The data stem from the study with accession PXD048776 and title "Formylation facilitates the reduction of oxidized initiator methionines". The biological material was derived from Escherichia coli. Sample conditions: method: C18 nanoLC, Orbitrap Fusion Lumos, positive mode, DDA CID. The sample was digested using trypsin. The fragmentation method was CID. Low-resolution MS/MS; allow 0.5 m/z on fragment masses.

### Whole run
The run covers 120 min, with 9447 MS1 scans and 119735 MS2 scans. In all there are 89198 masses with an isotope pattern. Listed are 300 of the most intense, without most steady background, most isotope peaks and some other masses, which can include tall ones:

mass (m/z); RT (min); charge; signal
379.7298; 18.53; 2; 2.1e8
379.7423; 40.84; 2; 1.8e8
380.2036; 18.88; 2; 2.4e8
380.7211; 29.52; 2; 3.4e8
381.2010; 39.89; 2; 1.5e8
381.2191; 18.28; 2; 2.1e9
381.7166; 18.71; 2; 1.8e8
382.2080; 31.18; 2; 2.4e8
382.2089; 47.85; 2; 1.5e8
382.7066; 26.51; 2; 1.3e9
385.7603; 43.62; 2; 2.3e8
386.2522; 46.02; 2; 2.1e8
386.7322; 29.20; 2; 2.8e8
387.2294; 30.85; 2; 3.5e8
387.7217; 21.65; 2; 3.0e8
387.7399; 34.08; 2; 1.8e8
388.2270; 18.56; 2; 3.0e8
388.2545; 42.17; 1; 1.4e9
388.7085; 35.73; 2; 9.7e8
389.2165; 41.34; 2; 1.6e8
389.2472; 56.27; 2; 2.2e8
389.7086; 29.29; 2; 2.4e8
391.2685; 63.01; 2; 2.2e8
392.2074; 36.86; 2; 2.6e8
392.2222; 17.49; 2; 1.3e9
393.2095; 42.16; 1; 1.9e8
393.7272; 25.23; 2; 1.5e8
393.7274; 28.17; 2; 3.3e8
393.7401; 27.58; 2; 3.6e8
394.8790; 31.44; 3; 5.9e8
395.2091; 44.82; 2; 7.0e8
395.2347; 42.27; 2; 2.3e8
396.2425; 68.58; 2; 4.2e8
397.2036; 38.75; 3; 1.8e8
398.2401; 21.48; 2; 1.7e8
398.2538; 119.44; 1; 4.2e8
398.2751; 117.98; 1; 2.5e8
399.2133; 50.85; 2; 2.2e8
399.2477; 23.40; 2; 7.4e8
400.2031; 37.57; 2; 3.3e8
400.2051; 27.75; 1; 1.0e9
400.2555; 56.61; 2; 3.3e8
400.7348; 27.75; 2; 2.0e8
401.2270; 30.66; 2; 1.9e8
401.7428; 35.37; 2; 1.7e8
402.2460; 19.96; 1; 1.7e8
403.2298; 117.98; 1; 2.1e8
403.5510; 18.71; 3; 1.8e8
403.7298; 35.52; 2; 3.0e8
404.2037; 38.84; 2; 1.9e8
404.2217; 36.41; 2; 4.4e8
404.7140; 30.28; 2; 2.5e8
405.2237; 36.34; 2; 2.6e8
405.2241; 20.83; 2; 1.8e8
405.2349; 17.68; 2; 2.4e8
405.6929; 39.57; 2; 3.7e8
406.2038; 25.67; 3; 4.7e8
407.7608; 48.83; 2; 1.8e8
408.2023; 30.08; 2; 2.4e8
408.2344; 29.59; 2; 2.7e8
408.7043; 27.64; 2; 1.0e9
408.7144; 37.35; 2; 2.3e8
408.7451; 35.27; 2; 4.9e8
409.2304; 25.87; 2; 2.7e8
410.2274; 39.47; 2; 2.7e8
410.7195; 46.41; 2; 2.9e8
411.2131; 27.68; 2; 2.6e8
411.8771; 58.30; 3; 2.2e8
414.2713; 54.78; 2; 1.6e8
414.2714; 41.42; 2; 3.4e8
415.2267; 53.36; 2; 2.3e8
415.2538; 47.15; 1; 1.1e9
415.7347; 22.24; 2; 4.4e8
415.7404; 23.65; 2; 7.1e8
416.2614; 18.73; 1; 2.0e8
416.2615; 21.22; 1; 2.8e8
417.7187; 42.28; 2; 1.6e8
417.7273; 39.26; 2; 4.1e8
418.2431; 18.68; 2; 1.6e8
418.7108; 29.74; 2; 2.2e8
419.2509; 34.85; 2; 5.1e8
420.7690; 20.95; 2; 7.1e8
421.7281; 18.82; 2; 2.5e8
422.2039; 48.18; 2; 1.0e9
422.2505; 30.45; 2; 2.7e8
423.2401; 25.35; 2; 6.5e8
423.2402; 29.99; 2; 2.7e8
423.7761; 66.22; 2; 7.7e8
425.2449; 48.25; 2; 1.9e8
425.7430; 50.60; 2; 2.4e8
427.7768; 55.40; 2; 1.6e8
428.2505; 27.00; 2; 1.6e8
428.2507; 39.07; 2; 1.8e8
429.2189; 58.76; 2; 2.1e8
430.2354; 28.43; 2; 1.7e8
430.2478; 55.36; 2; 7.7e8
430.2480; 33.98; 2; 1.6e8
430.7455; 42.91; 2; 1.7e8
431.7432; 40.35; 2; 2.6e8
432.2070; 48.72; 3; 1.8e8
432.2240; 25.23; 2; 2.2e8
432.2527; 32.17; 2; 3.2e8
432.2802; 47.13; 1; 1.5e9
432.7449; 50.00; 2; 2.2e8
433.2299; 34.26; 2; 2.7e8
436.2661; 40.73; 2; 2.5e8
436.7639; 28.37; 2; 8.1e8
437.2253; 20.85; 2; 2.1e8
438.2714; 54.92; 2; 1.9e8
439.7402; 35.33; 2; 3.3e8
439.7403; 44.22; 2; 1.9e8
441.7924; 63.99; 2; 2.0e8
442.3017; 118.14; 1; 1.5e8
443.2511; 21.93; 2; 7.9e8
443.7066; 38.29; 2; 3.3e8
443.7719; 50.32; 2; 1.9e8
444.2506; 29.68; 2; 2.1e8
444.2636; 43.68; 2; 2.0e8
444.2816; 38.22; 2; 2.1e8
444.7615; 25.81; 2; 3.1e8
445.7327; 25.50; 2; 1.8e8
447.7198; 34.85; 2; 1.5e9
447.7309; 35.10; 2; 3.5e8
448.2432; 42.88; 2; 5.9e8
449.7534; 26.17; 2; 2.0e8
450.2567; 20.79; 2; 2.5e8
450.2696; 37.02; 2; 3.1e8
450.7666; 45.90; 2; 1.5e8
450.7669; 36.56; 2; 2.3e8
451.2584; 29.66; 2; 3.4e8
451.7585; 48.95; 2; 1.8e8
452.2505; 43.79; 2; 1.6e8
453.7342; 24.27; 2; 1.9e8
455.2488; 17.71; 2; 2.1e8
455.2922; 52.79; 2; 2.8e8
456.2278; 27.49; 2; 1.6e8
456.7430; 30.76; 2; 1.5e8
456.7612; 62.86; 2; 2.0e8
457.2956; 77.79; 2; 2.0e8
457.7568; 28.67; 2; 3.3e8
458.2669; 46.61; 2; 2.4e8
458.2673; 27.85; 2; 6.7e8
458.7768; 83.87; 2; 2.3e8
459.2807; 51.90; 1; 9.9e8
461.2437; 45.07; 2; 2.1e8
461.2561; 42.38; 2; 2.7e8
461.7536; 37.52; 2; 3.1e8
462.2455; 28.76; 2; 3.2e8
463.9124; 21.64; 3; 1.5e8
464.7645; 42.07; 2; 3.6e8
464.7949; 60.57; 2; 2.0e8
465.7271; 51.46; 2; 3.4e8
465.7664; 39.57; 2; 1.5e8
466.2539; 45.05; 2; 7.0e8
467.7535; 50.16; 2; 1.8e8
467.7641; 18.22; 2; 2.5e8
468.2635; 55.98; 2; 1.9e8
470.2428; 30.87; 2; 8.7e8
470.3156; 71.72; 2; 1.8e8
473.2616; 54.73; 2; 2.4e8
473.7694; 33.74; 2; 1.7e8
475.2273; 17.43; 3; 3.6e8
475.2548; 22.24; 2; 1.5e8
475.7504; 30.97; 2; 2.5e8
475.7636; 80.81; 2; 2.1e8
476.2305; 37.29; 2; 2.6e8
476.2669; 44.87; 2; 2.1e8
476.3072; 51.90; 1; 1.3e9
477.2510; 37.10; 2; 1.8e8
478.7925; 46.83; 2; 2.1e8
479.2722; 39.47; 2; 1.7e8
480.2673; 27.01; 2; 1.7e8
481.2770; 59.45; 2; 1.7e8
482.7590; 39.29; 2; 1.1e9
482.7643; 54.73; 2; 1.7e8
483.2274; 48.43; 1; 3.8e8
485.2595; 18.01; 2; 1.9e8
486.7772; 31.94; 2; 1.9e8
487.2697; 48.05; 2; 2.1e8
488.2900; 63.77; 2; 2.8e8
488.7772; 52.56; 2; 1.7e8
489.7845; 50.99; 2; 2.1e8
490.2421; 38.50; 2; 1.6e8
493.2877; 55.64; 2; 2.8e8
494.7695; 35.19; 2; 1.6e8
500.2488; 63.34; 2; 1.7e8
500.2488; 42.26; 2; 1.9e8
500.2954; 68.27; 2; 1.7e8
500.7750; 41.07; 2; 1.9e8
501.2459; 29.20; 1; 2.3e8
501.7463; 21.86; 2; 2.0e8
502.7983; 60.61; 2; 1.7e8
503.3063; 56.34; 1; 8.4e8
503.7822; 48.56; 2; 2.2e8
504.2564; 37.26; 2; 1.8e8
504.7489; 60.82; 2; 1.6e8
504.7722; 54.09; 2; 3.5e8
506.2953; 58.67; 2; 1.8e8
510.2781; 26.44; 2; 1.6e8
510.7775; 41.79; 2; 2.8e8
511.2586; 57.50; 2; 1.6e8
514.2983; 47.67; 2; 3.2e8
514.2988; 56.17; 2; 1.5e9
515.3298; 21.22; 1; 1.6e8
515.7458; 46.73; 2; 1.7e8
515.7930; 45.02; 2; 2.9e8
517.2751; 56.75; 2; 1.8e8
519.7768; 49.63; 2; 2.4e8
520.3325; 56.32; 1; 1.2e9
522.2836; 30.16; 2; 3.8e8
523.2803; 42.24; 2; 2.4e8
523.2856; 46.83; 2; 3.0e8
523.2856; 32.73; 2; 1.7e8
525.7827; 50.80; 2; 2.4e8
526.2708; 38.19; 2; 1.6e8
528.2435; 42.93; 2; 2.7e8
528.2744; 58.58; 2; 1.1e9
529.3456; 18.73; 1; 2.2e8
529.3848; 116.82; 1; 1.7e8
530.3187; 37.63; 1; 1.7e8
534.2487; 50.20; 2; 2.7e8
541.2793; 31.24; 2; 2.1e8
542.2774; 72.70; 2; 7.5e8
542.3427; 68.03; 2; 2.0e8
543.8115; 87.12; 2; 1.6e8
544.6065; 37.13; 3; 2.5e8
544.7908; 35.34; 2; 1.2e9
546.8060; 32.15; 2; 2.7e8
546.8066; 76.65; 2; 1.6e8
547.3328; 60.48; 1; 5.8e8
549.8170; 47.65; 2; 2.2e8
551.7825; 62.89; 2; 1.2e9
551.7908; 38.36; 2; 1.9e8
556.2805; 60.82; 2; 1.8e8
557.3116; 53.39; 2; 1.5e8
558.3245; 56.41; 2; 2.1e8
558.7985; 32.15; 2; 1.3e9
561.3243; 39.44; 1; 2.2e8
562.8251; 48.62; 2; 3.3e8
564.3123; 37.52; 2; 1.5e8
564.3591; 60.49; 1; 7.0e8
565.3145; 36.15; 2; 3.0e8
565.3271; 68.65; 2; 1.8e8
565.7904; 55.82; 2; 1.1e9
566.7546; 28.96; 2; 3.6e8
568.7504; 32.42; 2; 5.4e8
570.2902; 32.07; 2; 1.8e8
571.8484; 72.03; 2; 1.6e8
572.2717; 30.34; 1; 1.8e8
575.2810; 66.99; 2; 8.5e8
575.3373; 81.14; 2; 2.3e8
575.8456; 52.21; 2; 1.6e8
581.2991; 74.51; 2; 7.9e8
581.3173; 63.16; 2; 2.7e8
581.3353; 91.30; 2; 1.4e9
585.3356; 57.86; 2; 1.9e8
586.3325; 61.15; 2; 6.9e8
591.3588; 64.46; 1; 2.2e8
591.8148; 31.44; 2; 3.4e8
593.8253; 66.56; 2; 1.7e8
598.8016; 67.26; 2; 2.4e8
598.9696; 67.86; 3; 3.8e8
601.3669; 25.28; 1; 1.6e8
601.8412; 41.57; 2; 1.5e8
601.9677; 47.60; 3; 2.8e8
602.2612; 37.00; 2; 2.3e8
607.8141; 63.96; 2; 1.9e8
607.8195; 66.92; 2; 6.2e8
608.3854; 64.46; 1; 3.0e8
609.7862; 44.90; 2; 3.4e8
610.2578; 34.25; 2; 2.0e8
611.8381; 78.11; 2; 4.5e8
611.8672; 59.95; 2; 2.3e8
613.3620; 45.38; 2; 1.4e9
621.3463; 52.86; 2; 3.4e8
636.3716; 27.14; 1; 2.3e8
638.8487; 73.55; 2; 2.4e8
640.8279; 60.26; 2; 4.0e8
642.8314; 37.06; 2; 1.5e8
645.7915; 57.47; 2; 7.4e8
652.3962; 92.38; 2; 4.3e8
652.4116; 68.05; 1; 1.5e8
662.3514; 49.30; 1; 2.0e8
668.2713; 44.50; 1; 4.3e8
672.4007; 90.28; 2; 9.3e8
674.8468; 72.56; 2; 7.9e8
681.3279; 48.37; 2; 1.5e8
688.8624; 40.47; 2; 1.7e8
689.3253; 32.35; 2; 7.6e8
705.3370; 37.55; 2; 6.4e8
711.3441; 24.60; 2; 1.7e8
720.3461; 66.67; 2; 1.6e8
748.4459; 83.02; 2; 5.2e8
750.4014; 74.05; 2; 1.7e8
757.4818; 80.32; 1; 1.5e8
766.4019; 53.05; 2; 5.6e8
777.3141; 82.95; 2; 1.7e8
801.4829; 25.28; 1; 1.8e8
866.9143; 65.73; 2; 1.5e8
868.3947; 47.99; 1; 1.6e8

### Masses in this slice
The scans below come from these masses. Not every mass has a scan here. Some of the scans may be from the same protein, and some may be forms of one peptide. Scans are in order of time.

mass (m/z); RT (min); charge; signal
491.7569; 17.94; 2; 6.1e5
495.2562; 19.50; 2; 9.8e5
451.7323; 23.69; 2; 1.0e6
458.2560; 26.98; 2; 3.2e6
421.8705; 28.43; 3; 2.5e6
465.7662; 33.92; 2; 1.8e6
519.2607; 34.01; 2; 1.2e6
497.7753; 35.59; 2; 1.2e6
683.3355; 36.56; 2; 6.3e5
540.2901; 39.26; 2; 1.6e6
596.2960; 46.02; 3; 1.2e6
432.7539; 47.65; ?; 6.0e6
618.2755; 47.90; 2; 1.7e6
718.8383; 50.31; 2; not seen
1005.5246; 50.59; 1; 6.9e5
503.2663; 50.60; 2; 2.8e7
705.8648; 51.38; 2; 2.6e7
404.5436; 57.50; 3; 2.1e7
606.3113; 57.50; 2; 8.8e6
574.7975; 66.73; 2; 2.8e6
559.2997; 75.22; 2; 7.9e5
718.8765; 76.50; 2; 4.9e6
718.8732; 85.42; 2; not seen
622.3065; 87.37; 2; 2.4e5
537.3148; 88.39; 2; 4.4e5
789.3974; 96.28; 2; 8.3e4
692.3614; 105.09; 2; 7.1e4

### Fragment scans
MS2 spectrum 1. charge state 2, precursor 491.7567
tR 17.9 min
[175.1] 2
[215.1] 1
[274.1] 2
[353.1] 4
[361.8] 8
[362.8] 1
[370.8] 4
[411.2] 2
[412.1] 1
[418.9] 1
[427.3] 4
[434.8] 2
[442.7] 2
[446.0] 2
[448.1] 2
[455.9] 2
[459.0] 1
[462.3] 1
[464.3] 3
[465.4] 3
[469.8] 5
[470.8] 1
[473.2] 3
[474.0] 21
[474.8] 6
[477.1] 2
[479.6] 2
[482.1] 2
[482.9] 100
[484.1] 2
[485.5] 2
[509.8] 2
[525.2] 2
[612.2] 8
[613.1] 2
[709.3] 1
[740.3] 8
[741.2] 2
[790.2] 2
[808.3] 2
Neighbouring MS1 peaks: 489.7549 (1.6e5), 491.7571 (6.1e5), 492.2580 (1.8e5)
Assigned peaks: 175.1 (y1 +R), 274.1 (y2 +V), 411.2 (y3 +H), 612.2 (y5 +SN), 740.3 (y6 +Q), 370.8 (y6^2), 427.3 (y7^2 +L), 709.3 (b6), 808.3 (b7 +V), 353.1 (b3-H2O), 482.9 (precursor-H2O^2), 613.1 (y5 M+1), 741.2 (y6 M+1)
Candidates:
- ELQSNHVR | 99%

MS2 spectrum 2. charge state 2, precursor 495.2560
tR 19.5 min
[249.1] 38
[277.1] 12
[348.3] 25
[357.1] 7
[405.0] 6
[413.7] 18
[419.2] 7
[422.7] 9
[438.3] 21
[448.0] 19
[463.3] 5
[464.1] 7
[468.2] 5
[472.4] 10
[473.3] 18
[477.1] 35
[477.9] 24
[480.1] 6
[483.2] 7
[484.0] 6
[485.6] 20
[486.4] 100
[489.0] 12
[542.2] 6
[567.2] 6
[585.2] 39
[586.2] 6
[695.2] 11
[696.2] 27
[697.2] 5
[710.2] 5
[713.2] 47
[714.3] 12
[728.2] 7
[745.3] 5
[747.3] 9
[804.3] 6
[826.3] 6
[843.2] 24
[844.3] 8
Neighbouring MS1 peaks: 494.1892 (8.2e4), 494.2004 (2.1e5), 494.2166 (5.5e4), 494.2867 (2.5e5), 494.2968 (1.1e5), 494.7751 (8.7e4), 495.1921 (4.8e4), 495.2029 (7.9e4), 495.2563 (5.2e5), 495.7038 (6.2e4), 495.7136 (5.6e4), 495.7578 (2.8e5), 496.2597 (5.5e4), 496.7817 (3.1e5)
Assigned peaks: 448.0 (y4), 585.2 (y5 +H), 713.2 (y6 +Q), 357.1 (y6^2), 277.1 (b2 +YL), 405.0 (b3 +Q), 542.2 (b4 +H), 728.2 (b6 +SV), 843.2 (b7 +D), 567.2 (y5-H2O), 695.2 (y6-H2O), 696.2 (y6-NH3), 710.2 (b6-H2O), 249.1 (a2), 486.4 (precursor-H2O^2), 586.2 (y5 M+1), 697.2 (y6-NH3 M+1), 714.3 (y6 M+1), 844.3 (b7 M+1)
Candidates:
- YLQHSVDK | 99%

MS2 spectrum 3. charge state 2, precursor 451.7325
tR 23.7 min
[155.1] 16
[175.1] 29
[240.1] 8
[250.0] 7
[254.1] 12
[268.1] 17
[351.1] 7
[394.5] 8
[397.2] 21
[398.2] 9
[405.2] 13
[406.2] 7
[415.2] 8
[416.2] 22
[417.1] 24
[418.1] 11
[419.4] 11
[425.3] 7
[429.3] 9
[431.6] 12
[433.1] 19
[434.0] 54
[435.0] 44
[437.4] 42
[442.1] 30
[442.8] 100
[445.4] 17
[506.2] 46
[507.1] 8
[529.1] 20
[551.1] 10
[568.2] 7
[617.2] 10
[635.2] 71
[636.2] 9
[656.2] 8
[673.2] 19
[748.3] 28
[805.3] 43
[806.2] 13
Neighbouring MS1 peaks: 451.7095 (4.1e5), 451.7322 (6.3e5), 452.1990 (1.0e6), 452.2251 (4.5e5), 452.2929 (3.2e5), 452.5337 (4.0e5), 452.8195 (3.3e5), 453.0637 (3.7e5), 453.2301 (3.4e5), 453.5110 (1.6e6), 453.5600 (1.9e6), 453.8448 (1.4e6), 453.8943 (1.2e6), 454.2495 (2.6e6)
Assigned peaks: 175.1 (y1 +R), 405.2 (y3 +TE), 506.2 (y4 +T), 635.2 (y5 +E), 748.3 (y6 +I), 805.3 (y7 +G), 155.1 (b2 +PG), 268.1 (b3 +I), 397.2 (b4 +E), 617.2 (y5-H2O), 250.0 (b3-H2O), 240.1 (a3), 442.8 (precursor-H2O^2), 507.1 (y4 M+1), 636.2 (y5 M+1), 806.2 (y7 M+1)
Candidates:
- PGIETTER | 99%

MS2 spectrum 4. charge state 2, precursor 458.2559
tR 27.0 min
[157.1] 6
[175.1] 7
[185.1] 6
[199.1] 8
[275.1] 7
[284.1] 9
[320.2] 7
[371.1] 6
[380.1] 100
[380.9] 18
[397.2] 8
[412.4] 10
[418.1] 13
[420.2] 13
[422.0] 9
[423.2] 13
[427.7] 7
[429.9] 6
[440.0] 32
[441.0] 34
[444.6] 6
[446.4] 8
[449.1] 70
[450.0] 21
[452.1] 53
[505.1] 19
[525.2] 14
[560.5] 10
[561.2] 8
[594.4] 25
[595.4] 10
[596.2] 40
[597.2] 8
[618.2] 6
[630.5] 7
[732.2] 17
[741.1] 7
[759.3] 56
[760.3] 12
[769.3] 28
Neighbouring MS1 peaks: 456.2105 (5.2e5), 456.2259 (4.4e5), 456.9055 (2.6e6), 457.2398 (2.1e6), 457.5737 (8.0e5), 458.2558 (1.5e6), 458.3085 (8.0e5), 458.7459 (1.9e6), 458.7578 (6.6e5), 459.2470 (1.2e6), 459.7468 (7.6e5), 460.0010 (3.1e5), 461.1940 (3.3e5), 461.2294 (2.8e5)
Assigned peaks: 284.1 (y2 +HK), 397.2 (y3 +L), 525.2 (y4 +Q), 596.2 (y5 +A), 759.3 (y6 +Y), 157.1 (b2 +GV), 320.2 (b3 +Y), 769.3 (b7), 380.1 (y6^2 or y3-NH3), 449.1 (precursor-H2O^2), 597.2 (y5 M+1), 760.3 (y6 M+1)
Candidates:
- GVYAQLHK | 99%

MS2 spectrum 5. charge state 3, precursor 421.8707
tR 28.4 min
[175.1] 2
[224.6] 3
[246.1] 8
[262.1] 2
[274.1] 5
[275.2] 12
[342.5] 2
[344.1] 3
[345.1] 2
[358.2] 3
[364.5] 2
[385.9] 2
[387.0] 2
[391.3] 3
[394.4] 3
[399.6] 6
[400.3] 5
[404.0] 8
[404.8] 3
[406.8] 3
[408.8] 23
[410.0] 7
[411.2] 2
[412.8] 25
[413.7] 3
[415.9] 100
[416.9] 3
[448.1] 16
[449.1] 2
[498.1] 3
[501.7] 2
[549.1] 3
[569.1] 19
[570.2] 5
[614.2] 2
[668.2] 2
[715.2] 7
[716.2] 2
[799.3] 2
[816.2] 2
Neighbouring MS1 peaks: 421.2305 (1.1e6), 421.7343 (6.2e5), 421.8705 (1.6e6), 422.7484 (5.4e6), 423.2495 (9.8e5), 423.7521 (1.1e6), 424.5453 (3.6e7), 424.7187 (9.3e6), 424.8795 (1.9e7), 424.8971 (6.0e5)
Assigned peaks: 448.1 (y4), 224.6 (y4^2), 549.1 (y5 +T), 275.2 (y5^2), 715.2 (b6), 358.2 (b6^2), 408.8 (b7^2 +T), 399.6 (b7-H2O^2), 415.9 (precursor-H2O^3), 449.1 (y4 M+1), 716.2 (b6 M+1)
Candidates:
- VHVTDYTN(deam)ASR | 90%

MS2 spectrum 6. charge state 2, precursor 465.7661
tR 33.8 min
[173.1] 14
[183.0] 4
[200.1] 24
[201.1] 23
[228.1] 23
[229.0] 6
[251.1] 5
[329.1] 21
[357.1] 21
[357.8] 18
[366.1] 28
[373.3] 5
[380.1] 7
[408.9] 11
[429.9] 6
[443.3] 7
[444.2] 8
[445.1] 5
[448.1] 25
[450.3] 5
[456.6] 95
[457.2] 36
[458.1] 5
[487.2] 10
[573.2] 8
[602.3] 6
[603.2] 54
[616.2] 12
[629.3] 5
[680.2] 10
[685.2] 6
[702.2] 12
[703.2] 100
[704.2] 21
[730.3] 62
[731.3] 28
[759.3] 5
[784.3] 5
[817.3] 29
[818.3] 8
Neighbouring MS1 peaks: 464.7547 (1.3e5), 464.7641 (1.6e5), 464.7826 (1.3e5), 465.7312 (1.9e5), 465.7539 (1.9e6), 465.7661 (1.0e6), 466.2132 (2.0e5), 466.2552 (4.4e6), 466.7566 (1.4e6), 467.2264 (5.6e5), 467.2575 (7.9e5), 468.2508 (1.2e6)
Assigned peaks: 602.3 (y5), 730.3 (y7 +GA), 366.1 (y7^2), 817.3 (y8 +S), 329.1 (b4), 685.2 (b7 +ENI), 784.3 (b8 +V), 228.1 (y2-H2O), 183.0 (b2-H2O), 173.1 (a2), 456.6 (precursor-H2O^2), 731.3 (y7 M+1), 818.3 (y8 M+1)
Candidates:
- ISGAENIVK | 99%

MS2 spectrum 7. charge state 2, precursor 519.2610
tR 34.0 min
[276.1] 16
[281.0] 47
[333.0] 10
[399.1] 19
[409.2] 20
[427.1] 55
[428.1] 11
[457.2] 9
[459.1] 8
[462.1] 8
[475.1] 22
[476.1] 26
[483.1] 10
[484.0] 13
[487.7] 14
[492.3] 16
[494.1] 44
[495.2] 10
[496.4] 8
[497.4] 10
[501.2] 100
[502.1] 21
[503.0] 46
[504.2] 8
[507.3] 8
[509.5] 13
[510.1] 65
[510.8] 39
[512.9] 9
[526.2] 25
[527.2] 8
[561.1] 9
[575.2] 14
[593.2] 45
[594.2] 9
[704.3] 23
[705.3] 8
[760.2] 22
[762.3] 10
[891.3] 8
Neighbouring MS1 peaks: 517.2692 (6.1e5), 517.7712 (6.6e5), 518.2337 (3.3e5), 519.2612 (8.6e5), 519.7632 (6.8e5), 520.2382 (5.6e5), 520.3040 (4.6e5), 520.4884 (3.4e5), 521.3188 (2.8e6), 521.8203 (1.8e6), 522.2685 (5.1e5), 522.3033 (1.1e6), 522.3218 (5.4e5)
Assigned peaks: 276.1 (y2 +EK), 494.1 (y3 +W(diox)), 593.2 (y4 +V), 762.3 (b6), 891.3 (b7 +E), 476.1 (y3-H2O), 575.2 (y4-H2O), 427.1 (b4-H2O), 526.2 (b5-H2O), 510.1 (precursor-H2O^2), 428.1 (b4-H2O M+1), 495.2 (y3 M+1), 527.2 (b5-H2O M+1), 594.2 (y4 M+1)
Candidates:
- ETTIVW(diox)EK | 90%

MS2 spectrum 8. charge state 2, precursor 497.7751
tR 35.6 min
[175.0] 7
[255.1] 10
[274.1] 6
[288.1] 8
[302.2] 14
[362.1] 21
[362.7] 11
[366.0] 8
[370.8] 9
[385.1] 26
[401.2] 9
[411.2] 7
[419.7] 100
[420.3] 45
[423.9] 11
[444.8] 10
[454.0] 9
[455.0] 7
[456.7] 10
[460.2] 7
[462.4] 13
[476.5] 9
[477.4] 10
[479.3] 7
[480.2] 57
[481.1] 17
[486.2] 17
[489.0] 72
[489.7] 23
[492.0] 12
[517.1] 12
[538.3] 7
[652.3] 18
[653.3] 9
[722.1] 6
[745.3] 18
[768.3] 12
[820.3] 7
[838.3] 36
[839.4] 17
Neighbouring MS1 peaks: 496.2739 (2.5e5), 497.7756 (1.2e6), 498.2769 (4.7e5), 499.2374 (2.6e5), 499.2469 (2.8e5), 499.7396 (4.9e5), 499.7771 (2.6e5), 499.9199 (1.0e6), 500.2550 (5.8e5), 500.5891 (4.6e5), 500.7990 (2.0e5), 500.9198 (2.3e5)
Assigned peaks: 175.0 (y1 +R), 288.1 (y2 +I), 401.2 (y3 +I), 538.3 (y4 +H), 652.3 (y5 +N), 362.1 (y6^2 +A), 838.3 (y7 +N(deam)), 419.7 (y7^2), 820.3 (b8), 255.1 (b3-NH3), 489.0 (precursor-H2O^2), 653.3 (y5 M+1), 839.4 (y7 M+1)
Candidates:
- GVN(deam)ANHIIR | 75%
- GVNAN(deam)HIIR | 20%

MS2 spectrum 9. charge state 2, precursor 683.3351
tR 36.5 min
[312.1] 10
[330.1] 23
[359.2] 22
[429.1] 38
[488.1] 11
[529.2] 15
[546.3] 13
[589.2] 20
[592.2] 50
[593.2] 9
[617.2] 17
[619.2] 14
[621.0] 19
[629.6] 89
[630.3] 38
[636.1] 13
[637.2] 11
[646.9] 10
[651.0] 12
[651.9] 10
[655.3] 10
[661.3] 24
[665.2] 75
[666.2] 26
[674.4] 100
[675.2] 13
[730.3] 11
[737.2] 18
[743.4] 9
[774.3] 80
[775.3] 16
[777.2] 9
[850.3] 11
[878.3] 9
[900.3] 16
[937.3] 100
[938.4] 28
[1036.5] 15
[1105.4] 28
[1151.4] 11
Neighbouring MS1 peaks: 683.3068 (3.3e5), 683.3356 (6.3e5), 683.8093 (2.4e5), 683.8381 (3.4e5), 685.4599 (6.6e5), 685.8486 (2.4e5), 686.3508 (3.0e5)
Assigned peaks: 488.1 (y5), 589.2 (y6 +T), 359.2 (y7^2 +Q), 774.3 (y8 +G), 937.3 (y9 +Y), 1036.5 (y10 +V), 330.1 (b3 +(+26)-SSE), 429.1 (b4 +V), 592.2 (b5 +Y), 777.2 (b7 +GQ), 878.3 (b8 +T), 1105.4 (b10 +NI), 312.1 (b3-H2O), 850.3 (a8), 674.4 (precursor-H2O^2), 593.2 (b5 M+1), 775.3 (y8 M+1), 938.4 (y9 M+1)
Candidates:
- (+26)-SSEVYGQTNIGGK | 85%

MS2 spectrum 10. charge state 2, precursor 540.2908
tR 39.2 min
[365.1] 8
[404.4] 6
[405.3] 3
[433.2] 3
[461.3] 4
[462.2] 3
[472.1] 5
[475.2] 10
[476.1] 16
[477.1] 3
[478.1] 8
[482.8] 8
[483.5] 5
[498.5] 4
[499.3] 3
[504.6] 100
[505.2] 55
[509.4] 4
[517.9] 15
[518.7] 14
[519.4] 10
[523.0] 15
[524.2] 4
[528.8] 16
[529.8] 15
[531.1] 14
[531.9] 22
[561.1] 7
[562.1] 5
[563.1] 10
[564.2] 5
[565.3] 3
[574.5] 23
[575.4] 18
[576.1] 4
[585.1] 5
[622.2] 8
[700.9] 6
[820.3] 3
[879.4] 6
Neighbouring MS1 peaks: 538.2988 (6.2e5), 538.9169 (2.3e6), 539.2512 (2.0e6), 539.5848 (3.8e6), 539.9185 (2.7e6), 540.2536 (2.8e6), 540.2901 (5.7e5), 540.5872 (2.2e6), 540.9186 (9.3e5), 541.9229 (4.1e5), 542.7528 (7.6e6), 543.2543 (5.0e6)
Assigned peaks: 478.1 (y3 +W(diox)IK), 622.2 (y5 +GS), 879.4 (y8 +ASV), 820.3 (b8), 461.3 (y3-NH3)
Candidates:
- VTASVGSW(diox)IK | 35%

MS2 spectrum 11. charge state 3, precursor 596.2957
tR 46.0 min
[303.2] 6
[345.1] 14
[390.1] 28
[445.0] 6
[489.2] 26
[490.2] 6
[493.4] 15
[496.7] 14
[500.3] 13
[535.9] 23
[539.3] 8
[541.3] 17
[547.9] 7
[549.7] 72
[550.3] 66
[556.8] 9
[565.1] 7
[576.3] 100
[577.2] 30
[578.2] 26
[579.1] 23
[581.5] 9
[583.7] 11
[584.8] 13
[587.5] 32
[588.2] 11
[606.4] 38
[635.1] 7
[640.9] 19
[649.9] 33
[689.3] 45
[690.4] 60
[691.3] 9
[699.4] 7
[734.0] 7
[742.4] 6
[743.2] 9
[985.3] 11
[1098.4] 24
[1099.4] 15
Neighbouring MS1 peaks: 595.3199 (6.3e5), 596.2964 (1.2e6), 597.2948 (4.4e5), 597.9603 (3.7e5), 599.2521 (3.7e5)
Assigned peaks: 303.2 (y2 +QR), 390.1 (y3 +S), 489.2 (y4 +V), 576.3 (y5 +S), 689.3 (y6 +I), 345.1 (y6^2), 985.3 (b9), 493.4 (b9^2), 1098.4 (b10 +I), 549.7 (b10^2), 606.4 (b11^2 +I), 649.9 (b12^2 +S), 699.4 (b13^2 +V), 743.2 (b14^2 +S), 640.9 (b12-H2O^2), 690.4 (b13-H2O^2), 734.0 (b14-H2O^2), 490.2 (y4 M+1), 577.2 (y5 M+1), 1099.4 (b10 M+1)
Candidates:
- AVVM(diox)DHDANIISVSQR | 35%

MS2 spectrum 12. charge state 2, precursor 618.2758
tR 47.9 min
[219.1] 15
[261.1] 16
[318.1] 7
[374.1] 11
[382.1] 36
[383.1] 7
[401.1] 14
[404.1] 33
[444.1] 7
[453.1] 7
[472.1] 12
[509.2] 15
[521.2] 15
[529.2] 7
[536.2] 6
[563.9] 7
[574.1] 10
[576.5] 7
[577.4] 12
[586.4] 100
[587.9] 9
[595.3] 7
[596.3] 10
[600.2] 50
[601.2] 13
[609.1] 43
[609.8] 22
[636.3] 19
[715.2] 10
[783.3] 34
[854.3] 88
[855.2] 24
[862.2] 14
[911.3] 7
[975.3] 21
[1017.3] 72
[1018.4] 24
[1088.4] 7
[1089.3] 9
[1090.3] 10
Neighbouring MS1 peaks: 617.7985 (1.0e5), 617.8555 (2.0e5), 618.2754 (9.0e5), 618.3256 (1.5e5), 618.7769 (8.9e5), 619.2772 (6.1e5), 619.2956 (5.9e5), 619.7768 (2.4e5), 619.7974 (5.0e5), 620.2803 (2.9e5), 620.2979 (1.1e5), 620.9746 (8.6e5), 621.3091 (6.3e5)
Assigned peaks: 261.1 (y2 +NK), 374.1 (y3 +I), 521.2 (y4 +F), 636.3 (y5 +D), 783.3 (y6 +M(ox)), 854.3 (y7 +A), 1017.3 (y8 +Y), 509.2 (y8^2), 1088.4 (y9 +A), 219.1 (b2 +M(ox)A), 382.1 (b3 +Y), 453.1 (b4 +A), 600.2 (b5 +M(ox)), 715.2 (b6 +D), 862.2 (b7 +F), 975.3 (b8 +I), 1089.3 (b9 +N), 609.1 (precursor-H2O^2), 601.2 (b5 M+1), 855.2 (y7 M+1), 1018.4 (y8 M+1)
Candidates:
- M(ox)AYAM(ox)DFINK | 99%

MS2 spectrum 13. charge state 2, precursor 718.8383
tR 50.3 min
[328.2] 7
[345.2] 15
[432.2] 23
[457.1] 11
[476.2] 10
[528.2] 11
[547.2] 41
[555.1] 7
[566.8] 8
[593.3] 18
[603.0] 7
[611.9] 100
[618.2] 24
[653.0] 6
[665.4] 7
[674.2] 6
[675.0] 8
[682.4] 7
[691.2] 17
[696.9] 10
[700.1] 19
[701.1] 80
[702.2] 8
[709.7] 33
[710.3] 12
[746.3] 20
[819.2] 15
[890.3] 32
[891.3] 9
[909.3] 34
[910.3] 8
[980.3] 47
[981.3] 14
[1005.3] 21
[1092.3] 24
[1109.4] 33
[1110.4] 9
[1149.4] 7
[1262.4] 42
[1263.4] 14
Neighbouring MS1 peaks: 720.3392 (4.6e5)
Assigned peaks: 345.2 (y3 +GIR), 432.2 (y4 +S), 547.2 (y5 +D), 618.2 (y6 +A), 746.3 (y7 +Q), 909.3 (y8 +M(diox)), 980.3 (y9 +A), 1109.4 (y10 +E), 555.1 (y10^2), 611.9 (y11^2 +L), 457.1 (b4), 528.2 (b5 +A), 691.2 (b6 +M(diox)), 819.2 (b7 +Q), 890.3 (b8 +A), 1005.3 (b9 +D), 1092.3 (b10 +S), 1149.4 (b11 +G), 1262.4 (b12 +I), 674.2 (b6-NH3), 709.7 (precursor-H2O^2), 910.3 (y8 M+1), 981.3 (y9 M+1), 1110.4 (y10 M+1), 1263.4 (b12 M+1)
Candidates:
- DVLEAM(diox)QADSGIR | 90%

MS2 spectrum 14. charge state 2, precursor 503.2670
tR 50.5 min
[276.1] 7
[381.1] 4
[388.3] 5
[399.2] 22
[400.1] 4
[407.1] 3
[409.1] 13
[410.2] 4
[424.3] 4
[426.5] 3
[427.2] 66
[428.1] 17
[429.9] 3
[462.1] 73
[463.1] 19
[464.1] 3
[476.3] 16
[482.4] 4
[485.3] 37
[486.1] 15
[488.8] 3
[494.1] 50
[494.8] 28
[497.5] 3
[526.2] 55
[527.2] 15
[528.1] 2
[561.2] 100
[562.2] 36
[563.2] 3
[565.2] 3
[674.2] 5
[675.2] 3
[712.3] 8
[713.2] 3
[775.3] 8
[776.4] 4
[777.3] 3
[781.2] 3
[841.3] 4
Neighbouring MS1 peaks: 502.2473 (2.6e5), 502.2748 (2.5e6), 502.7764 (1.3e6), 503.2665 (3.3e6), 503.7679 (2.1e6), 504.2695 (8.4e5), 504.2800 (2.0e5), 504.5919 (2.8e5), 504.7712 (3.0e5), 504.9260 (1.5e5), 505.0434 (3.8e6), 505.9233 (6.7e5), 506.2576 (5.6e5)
Compared with scan 7, this peptide measures about 31.99 Da lighter. Shared peaks include scan 7's y2. Moved by the same mass: that scan's y3 to 462.1, y4 to 561.2.
Assigned peaks: 276.1 (y2 +EK), 462.1 (y3 +W), 561.2 (y4 +V), 674.2 (y5 +I), 775.3 (y6 +T), 388.3 (y6^2), 427.2 (b4-H2O), 526.2 (b5-H2O), 712.3 (b6-H2O), 841.3 (b7-H2O), 494.1 (precursor-H2O^2), 428.1 (b4-H2O M+1), 463.1 (y3 M+1), 527.2 (b5-H2O M+1), 562.2 (y4 M+1), 675.2 (y5 M+1), 713.2 (b6-H2O M+1), 776.4 (y6 M+1)
Candidates:
- ETTIVWEK | 90%

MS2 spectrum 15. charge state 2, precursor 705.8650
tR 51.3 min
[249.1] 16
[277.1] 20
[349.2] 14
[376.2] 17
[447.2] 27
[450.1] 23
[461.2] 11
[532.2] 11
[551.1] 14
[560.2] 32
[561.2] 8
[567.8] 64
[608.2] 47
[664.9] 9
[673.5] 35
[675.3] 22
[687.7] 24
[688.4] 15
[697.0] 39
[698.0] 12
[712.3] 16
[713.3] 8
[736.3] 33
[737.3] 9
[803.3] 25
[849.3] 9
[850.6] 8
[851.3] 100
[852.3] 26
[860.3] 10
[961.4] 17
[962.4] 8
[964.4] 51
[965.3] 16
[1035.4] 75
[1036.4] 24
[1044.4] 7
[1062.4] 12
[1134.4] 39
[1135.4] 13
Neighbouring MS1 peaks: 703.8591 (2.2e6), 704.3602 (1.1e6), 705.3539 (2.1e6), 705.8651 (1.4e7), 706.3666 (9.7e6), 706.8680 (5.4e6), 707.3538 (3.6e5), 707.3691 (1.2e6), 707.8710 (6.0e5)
Assigned peaks: 349.2 (y3 +SSR), 450.1 (y4 +T), 551.1 (y5 +T), 608.2 (y6 +G), 736.3 (y7 +Q), 851.3 (y8 +D), 964.4 (y9 +L), 1035.4 (y10 +A), 1134.4 (y11 +V), 567.8 (y11^2), 277.1 (b2 +YI), 376.2 (b3 +V), 447.2 (b4 +A), 560.2 (b5 +L), 675.3 (b6 +D), 803.3 (b7 +Q), 860.3 (b8 +G), 961.4 (b9 +T), 1062.4 (b10 +T), 1044.4 (b10-H2O), 249.1 (a2), 532.2 (a5), 697.0 (precursor-H2O^2), 561.2 (b5 M+1), 737.3 (y7 M+1), 852.3 (y8 M+1), 962.4 (b9 M+1), 965.3 (y9 M+1), 1036.4 (y10 M+1), 1135.4 (y11 M+1)
Candidates:
- YIVALDQGTTSSR | 99%

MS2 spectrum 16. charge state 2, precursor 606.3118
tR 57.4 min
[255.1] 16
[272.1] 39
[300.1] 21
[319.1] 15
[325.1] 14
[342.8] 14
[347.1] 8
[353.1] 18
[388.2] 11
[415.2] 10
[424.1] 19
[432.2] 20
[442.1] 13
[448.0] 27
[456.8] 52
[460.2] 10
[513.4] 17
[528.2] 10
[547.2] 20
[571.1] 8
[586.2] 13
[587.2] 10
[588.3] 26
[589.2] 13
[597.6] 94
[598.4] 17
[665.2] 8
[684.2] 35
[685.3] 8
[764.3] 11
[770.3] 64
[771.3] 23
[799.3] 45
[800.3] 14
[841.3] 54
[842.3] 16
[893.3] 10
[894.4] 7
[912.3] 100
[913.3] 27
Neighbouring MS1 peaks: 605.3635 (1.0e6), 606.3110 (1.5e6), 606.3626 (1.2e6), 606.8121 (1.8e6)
Assigned peaks: 319.1 (y3 +GSR), 448.0 (y4 +E), 547.2 (y5 +V), 684.2 (y6 +H), 342.8 (y6^2), 799.3 (y7 +D), 912.3 (y8 +L), 456.8 (y8^2), 513.4 (y9^2 +I), 300.1 (b2 +WI), 528.2 (b4 +LD), 665.2 (b5 +H), 764.3 (b6 +V), 893.3 (b7 +E), 272.1 (a2), 597.6 (precursor-H2O^2), 685.3 (y6 M+1), 800.3 (y7 M+1), 913.3 (y8 M+1)
Candidates:
- WILDHVEGSR | 99%

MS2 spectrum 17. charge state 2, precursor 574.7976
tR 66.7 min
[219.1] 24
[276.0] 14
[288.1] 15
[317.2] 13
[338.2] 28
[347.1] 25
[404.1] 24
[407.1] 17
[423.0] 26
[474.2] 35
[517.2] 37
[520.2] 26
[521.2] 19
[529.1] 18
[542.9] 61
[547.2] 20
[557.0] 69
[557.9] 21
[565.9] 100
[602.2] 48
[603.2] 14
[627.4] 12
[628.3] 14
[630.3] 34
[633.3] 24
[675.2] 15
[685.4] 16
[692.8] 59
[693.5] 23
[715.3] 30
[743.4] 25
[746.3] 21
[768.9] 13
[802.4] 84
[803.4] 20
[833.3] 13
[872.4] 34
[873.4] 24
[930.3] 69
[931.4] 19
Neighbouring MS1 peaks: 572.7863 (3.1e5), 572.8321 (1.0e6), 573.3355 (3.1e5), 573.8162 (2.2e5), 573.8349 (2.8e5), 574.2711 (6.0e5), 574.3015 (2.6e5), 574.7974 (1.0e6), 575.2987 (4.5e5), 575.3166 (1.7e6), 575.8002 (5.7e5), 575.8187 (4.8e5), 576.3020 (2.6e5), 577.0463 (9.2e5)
Assigned peaks: 288.1 (y2 +LR), 474.2 (y3 +W), 602.2 (y4 +Q), 715.3 (y5 +I), 802.4 (y6 +S), 873.4 (y7 +A), 930.3 (y8 +G), 219.1 (b2 +M(ox)A), 276.0 (b3 +G), 347.1 (b4 +A), 547.2 (b6 +SI), 675.2 (b7 +Q), 529.1 (b6-H2O), 833.3 (a8), 565.9 (precursor-H2O^2), 603.2 (y4 M+1), 803.4 (y6 M+1), 931.4 (y8 M+1)
Candidates:
- M(ox)AGASIQWLR | 99%

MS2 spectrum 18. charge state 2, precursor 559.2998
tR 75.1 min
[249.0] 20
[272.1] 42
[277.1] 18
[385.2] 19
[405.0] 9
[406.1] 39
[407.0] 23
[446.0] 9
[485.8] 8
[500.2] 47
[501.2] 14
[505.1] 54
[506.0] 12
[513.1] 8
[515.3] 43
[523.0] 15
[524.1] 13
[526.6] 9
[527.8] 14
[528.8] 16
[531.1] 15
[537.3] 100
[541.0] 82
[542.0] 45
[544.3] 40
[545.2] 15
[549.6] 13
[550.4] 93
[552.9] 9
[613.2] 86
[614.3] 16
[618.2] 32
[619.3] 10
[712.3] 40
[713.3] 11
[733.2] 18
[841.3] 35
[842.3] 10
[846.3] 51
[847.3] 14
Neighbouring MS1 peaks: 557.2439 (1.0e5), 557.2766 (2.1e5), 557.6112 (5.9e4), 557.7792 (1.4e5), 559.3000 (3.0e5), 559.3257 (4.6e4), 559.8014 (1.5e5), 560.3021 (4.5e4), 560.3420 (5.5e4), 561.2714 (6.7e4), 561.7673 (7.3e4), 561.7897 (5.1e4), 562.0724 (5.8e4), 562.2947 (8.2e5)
Assigned peaks: 272.1 (y2 +PR), 385.2 (y3 +I), 500.2 (y4 +D), 613.2 (y5 +L), 712.3 (y6 +V), 841.3 (y7 +E), 277.1 (b2 +M(diox)L), 406.1 (b3 +E), 505.1 (b4 +V), 618.2 (b5 +L), 733.2 (b6 +D), 846.3 (b7 +I), 249.0 (a2), 550.4 (precursor-H2O^2), 501.2 (y4 M+1), 506.0 (b4 M+1), 614.3 (y5 M+1), 619.3 (b5 M+1), 713.3 (y6 M+1), 842.3 (y7 M+1), 847.3 (b7 M+1)
Candidates:
- M(diox)LEVLDIPR | 90%

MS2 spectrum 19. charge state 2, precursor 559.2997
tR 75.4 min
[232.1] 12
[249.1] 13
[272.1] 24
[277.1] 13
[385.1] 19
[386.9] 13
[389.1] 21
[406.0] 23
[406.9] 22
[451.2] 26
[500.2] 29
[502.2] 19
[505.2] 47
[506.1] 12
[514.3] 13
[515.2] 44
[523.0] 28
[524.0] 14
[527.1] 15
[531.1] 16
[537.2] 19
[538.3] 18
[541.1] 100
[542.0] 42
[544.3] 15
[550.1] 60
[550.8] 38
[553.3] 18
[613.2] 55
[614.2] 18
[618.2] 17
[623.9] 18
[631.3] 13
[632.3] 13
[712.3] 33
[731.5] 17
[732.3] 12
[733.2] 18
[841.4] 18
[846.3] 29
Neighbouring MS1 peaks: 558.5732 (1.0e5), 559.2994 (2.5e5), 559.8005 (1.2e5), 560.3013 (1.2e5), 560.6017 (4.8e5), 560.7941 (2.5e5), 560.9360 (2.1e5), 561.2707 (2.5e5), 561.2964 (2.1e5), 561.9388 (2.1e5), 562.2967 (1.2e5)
Same precursor as scan 18 and at about the same time. Recurring here: that scan's b6, b7, y2, y3, y4, y5, y6 and y7.
Assigned peaks: 272.1 (y2 +PR), 385.1 (y3 +I), 500.2 (y4 +D), 613.2 (y5 +L), 712.3 (y6 +V), 841.4 (y7 +E), 277.1 (b2 +M(diox)L), 406.0 (b3 +E), 505.2 (b4 +V), 618.2 (b5 +L), 733.2 (b6 +D), 846.3 (b7 +I), 249.1 (a2), 550.1 (precursor-H2O^2), 506.1 (b4 M+1), 614.2 (y5 M+1)
Candidates:
- M(diox)LEVLDIPR | 90%

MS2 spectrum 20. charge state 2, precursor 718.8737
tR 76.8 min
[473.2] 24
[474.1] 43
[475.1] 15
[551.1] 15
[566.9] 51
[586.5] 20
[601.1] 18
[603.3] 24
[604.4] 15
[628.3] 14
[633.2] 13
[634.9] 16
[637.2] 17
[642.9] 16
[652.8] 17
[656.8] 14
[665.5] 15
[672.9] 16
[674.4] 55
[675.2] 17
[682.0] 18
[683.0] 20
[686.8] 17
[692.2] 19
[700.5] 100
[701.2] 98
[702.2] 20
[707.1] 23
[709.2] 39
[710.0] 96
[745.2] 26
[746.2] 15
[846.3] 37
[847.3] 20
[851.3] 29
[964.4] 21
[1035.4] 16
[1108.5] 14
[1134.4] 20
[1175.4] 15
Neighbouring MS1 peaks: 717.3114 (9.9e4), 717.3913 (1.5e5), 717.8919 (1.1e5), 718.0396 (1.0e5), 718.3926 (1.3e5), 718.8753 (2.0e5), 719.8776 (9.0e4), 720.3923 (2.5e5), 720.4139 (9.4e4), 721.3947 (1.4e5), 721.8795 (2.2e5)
Compared with scan 15, this peptide measures about 26.02 Da heavier. The peaks in common include that scan's y5, y8, y9, y10 and y11. Shifted by that mass: that scan's b4 to 473.2.
Assigned peaks: 551.1 (y5), 851.3 (y8 +DQG), 964.4 (y9 +L), 1035.4 (y10 +A), 1134.4 (y11 +V), 473.2 (b4), 1175.4 (b11), 710.0 (precursor-H2O^2)
Candidates:
- (+26)-YIVALDQGTTSSR | 85%

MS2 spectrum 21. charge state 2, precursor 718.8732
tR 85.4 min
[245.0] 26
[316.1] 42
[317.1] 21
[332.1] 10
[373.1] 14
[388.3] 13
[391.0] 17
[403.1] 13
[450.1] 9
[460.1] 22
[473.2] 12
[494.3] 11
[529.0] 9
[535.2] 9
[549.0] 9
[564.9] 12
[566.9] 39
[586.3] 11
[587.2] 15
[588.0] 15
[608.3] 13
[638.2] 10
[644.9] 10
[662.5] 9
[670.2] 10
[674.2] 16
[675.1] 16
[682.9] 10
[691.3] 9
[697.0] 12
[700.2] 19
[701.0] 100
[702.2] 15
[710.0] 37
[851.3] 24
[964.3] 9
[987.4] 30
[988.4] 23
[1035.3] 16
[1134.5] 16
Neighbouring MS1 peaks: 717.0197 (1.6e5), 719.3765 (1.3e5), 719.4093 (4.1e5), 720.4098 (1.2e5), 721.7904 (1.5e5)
Same precursor as scan 20, but 9 min later. Recurring here: scan 20's b4, y8, y9, y10 and y11.
Assigned peaks: 450.1 (y4), 608.3 (y6 +GT), 851.3 (y8 +DQ), 964.3 (y9 +L), 1035.3 (y10 +A), 1134.5 (y11 +V), 473.2 (b4), 586.3 (b5 +L), 701.0 (b6 +D), 987.4 (b9 +QGT), 245.0 (y2-NH3), 332.1 (y3-NH3), 710.0 (precursor-H2O^2), 702.2 (b6 M+1), 988.4 (b9 M+1)
Candidates:
- (+26)-YIVALDQGTTSSR | 90%

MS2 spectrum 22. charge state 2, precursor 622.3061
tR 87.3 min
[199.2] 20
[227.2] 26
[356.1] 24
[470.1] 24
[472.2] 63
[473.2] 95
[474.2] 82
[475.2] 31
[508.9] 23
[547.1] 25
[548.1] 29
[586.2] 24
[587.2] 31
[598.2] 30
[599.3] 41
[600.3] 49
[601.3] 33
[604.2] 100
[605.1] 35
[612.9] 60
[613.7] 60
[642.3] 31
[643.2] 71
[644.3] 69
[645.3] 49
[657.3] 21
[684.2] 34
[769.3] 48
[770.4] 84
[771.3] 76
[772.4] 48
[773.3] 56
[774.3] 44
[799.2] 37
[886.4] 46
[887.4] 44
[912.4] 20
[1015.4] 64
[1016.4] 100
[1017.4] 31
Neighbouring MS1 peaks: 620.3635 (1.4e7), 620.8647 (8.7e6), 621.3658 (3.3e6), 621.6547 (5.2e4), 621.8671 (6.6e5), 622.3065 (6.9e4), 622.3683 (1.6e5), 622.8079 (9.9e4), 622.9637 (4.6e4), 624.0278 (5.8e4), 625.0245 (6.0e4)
Assigned peaks: 547.1 (y5), 684.2 (y6 +H), 799.2 (y7 +D), 912.4 (y8 +L)
Candidates:
- W(diox)ILDHVEGSR | 40%

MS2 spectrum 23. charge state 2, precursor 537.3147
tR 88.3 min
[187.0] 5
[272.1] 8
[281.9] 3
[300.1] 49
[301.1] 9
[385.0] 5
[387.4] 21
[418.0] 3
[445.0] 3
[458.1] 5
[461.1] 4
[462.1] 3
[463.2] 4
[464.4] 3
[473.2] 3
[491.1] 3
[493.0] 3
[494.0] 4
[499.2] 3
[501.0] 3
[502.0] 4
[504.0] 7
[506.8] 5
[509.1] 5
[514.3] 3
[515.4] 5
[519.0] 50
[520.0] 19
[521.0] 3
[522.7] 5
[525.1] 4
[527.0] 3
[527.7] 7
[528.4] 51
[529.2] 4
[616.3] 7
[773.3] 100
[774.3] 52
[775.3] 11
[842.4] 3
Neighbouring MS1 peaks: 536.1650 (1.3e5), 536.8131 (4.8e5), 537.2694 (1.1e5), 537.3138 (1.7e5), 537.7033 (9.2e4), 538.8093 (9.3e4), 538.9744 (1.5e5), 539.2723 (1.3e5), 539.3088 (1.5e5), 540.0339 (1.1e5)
Assigned peaks: none
Candidates: no reliable match

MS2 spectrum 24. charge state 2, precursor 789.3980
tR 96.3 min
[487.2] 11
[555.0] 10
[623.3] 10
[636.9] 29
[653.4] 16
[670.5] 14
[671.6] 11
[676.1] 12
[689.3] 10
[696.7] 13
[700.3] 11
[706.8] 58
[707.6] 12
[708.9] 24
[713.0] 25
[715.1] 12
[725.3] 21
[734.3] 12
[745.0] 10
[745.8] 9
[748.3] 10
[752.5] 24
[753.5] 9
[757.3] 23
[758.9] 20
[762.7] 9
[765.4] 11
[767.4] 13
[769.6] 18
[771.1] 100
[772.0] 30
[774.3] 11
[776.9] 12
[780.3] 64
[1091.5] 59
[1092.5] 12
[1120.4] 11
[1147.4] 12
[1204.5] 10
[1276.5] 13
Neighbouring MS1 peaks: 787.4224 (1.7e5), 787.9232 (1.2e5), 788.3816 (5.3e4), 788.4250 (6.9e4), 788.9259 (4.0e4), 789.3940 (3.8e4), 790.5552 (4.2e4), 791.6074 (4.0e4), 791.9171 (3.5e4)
Assigned peaks: 653.4 (y5), 752.5 (y6 +V), 1091.5 (y9 +PEL), 1204.5 (y10 +L), 487.2 (b4), 734.3 (y6-H2O), 706.8 (y12-H2O^2), 780.3 (precursor-H2O^2), 753.5 (y6 M+1), 1092.5 (y9 M+1)
Candidates:
- M(ox)PELPELVYDSLR | 90%

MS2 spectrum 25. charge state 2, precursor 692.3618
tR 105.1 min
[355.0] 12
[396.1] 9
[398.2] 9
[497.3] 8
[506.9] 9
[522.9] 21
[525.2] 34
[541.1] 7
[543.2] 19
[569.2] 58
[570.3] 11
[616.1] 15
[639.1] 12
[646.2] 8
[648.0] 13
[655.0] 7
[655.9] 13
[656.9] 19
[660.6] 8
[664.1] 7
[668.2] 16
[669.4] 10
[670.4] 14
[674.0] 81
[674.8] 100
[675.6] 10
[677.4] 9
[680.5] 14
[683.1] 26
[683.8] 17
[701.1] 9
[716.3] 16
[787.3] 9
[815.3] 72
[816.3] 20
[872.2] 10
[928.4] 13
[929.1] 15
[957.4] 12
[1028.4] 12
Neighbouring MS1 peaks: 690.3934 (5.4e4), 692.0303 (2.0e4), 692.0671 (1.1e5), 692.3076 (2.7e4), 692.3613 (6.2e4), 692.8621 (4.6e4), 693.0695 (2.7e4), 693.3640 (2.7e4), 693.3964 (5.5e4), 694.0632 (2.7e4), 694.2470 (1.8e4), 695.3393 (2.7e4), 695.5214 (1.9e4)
Assigned peaks: 668.2 (y7), 815.3 (y8 +F), 928.4 (y9 +I), 569.2 (b5), 716.3 (b6 +F), 787.3 (b7 +A), 957.4 (b9 +GL), 1028.4 (b10 +A), 570.3 (b5 M+1), 816.3 (y8 M+1)
Candidates:
- VDQLIFAGLASSY | 99%

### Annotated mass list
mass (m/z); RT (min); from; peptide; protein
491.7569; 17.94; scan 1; ELQSNHVR; ubiB
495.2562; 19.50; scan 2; YLQHSVDK; ubiB
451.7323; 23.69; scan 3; PGIETTER; glpK
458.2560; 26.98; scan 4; GVYAQLHK; msbA
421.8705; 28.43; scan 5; VHVTDYTN(deam)ASR; glpK
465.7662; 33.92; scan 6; ISGAENIVK; yegR
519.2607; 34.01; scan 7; ETTIVW(diox)EK; glpK
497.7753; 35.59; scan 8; GVN(deam)ANHIIR (site uncertain); glpK
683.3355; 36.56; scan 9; (+26)-SSEVYGQTNIGGK; glpK
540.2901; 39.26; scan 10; VTASVGSW(diox)IK (only a guess); ftsA, if the peptide is right
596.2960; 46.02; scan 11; AVVM(diox)DHDANIISVSQR (only a guess); glpK, if the peptide is right
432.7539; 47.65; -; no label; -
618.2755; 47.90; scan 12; M(ox)AYAM(ox)DFINK; msbA
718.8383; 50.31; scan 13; DVLEAM(diox)QADSGIR; glpK
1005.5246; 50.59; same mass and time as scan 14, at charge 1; ETTIVWEK; glpK
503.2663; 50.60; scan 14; ETTIVWEK; glpK
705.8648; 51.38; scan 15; YIVALDQGTTSSR; glpK
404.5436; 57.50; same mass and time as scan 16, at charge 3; WILDHVEGSR; glpK
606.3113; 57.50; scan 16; WILDHVEGSR; glpK
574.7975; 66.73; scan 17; M(ox)AGASIQWLR; glpK
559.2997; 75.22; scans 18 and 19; M(diox)LEVLDIPR; glpK
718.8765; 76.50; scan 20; (+26)-YIVALDQGTTSSR; glpK
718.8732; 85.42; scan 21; (+26)-YIVALDQGTTSSR; glpK
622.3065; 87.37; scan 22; W(diox)ILDHVEGSR (only a guess); glpK, if the peptide is right
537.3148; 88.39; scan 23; no label; -
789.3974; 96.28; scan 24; M(ox)PELPELVYDSLR; ubiB
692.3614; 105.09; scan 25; VDQLIFAGLASSY; ftsA

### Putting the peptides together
- Scans 1, 2 and 24: 3 peptides of Probable protein kinase UbiB (ubiB, P0A6A1). These scans cover residues 461-473, 477-484 and 488-495 of its 546 residues.
- Scans 3, 5, 7, 8, 9, 13, 14, 15, 16, 17, 18, 19, 20 and 21: 10 peptides of Glycerol kinase (glpK, P0A6F4). These scans cover residues 6-18, 85-92, 144-153, 179-189, 204-212, 221-233, 309-318, 371-379, 391-403 and 473-480 of its 502 residues. Scans 11 and 22 may belong here too.
- Scans 4 and 12: 2 peptides of ATP-dependent lipid A-core flippase (msbA, P60753). These scans cover residues 456-465 and 570-577 of its 582 residues.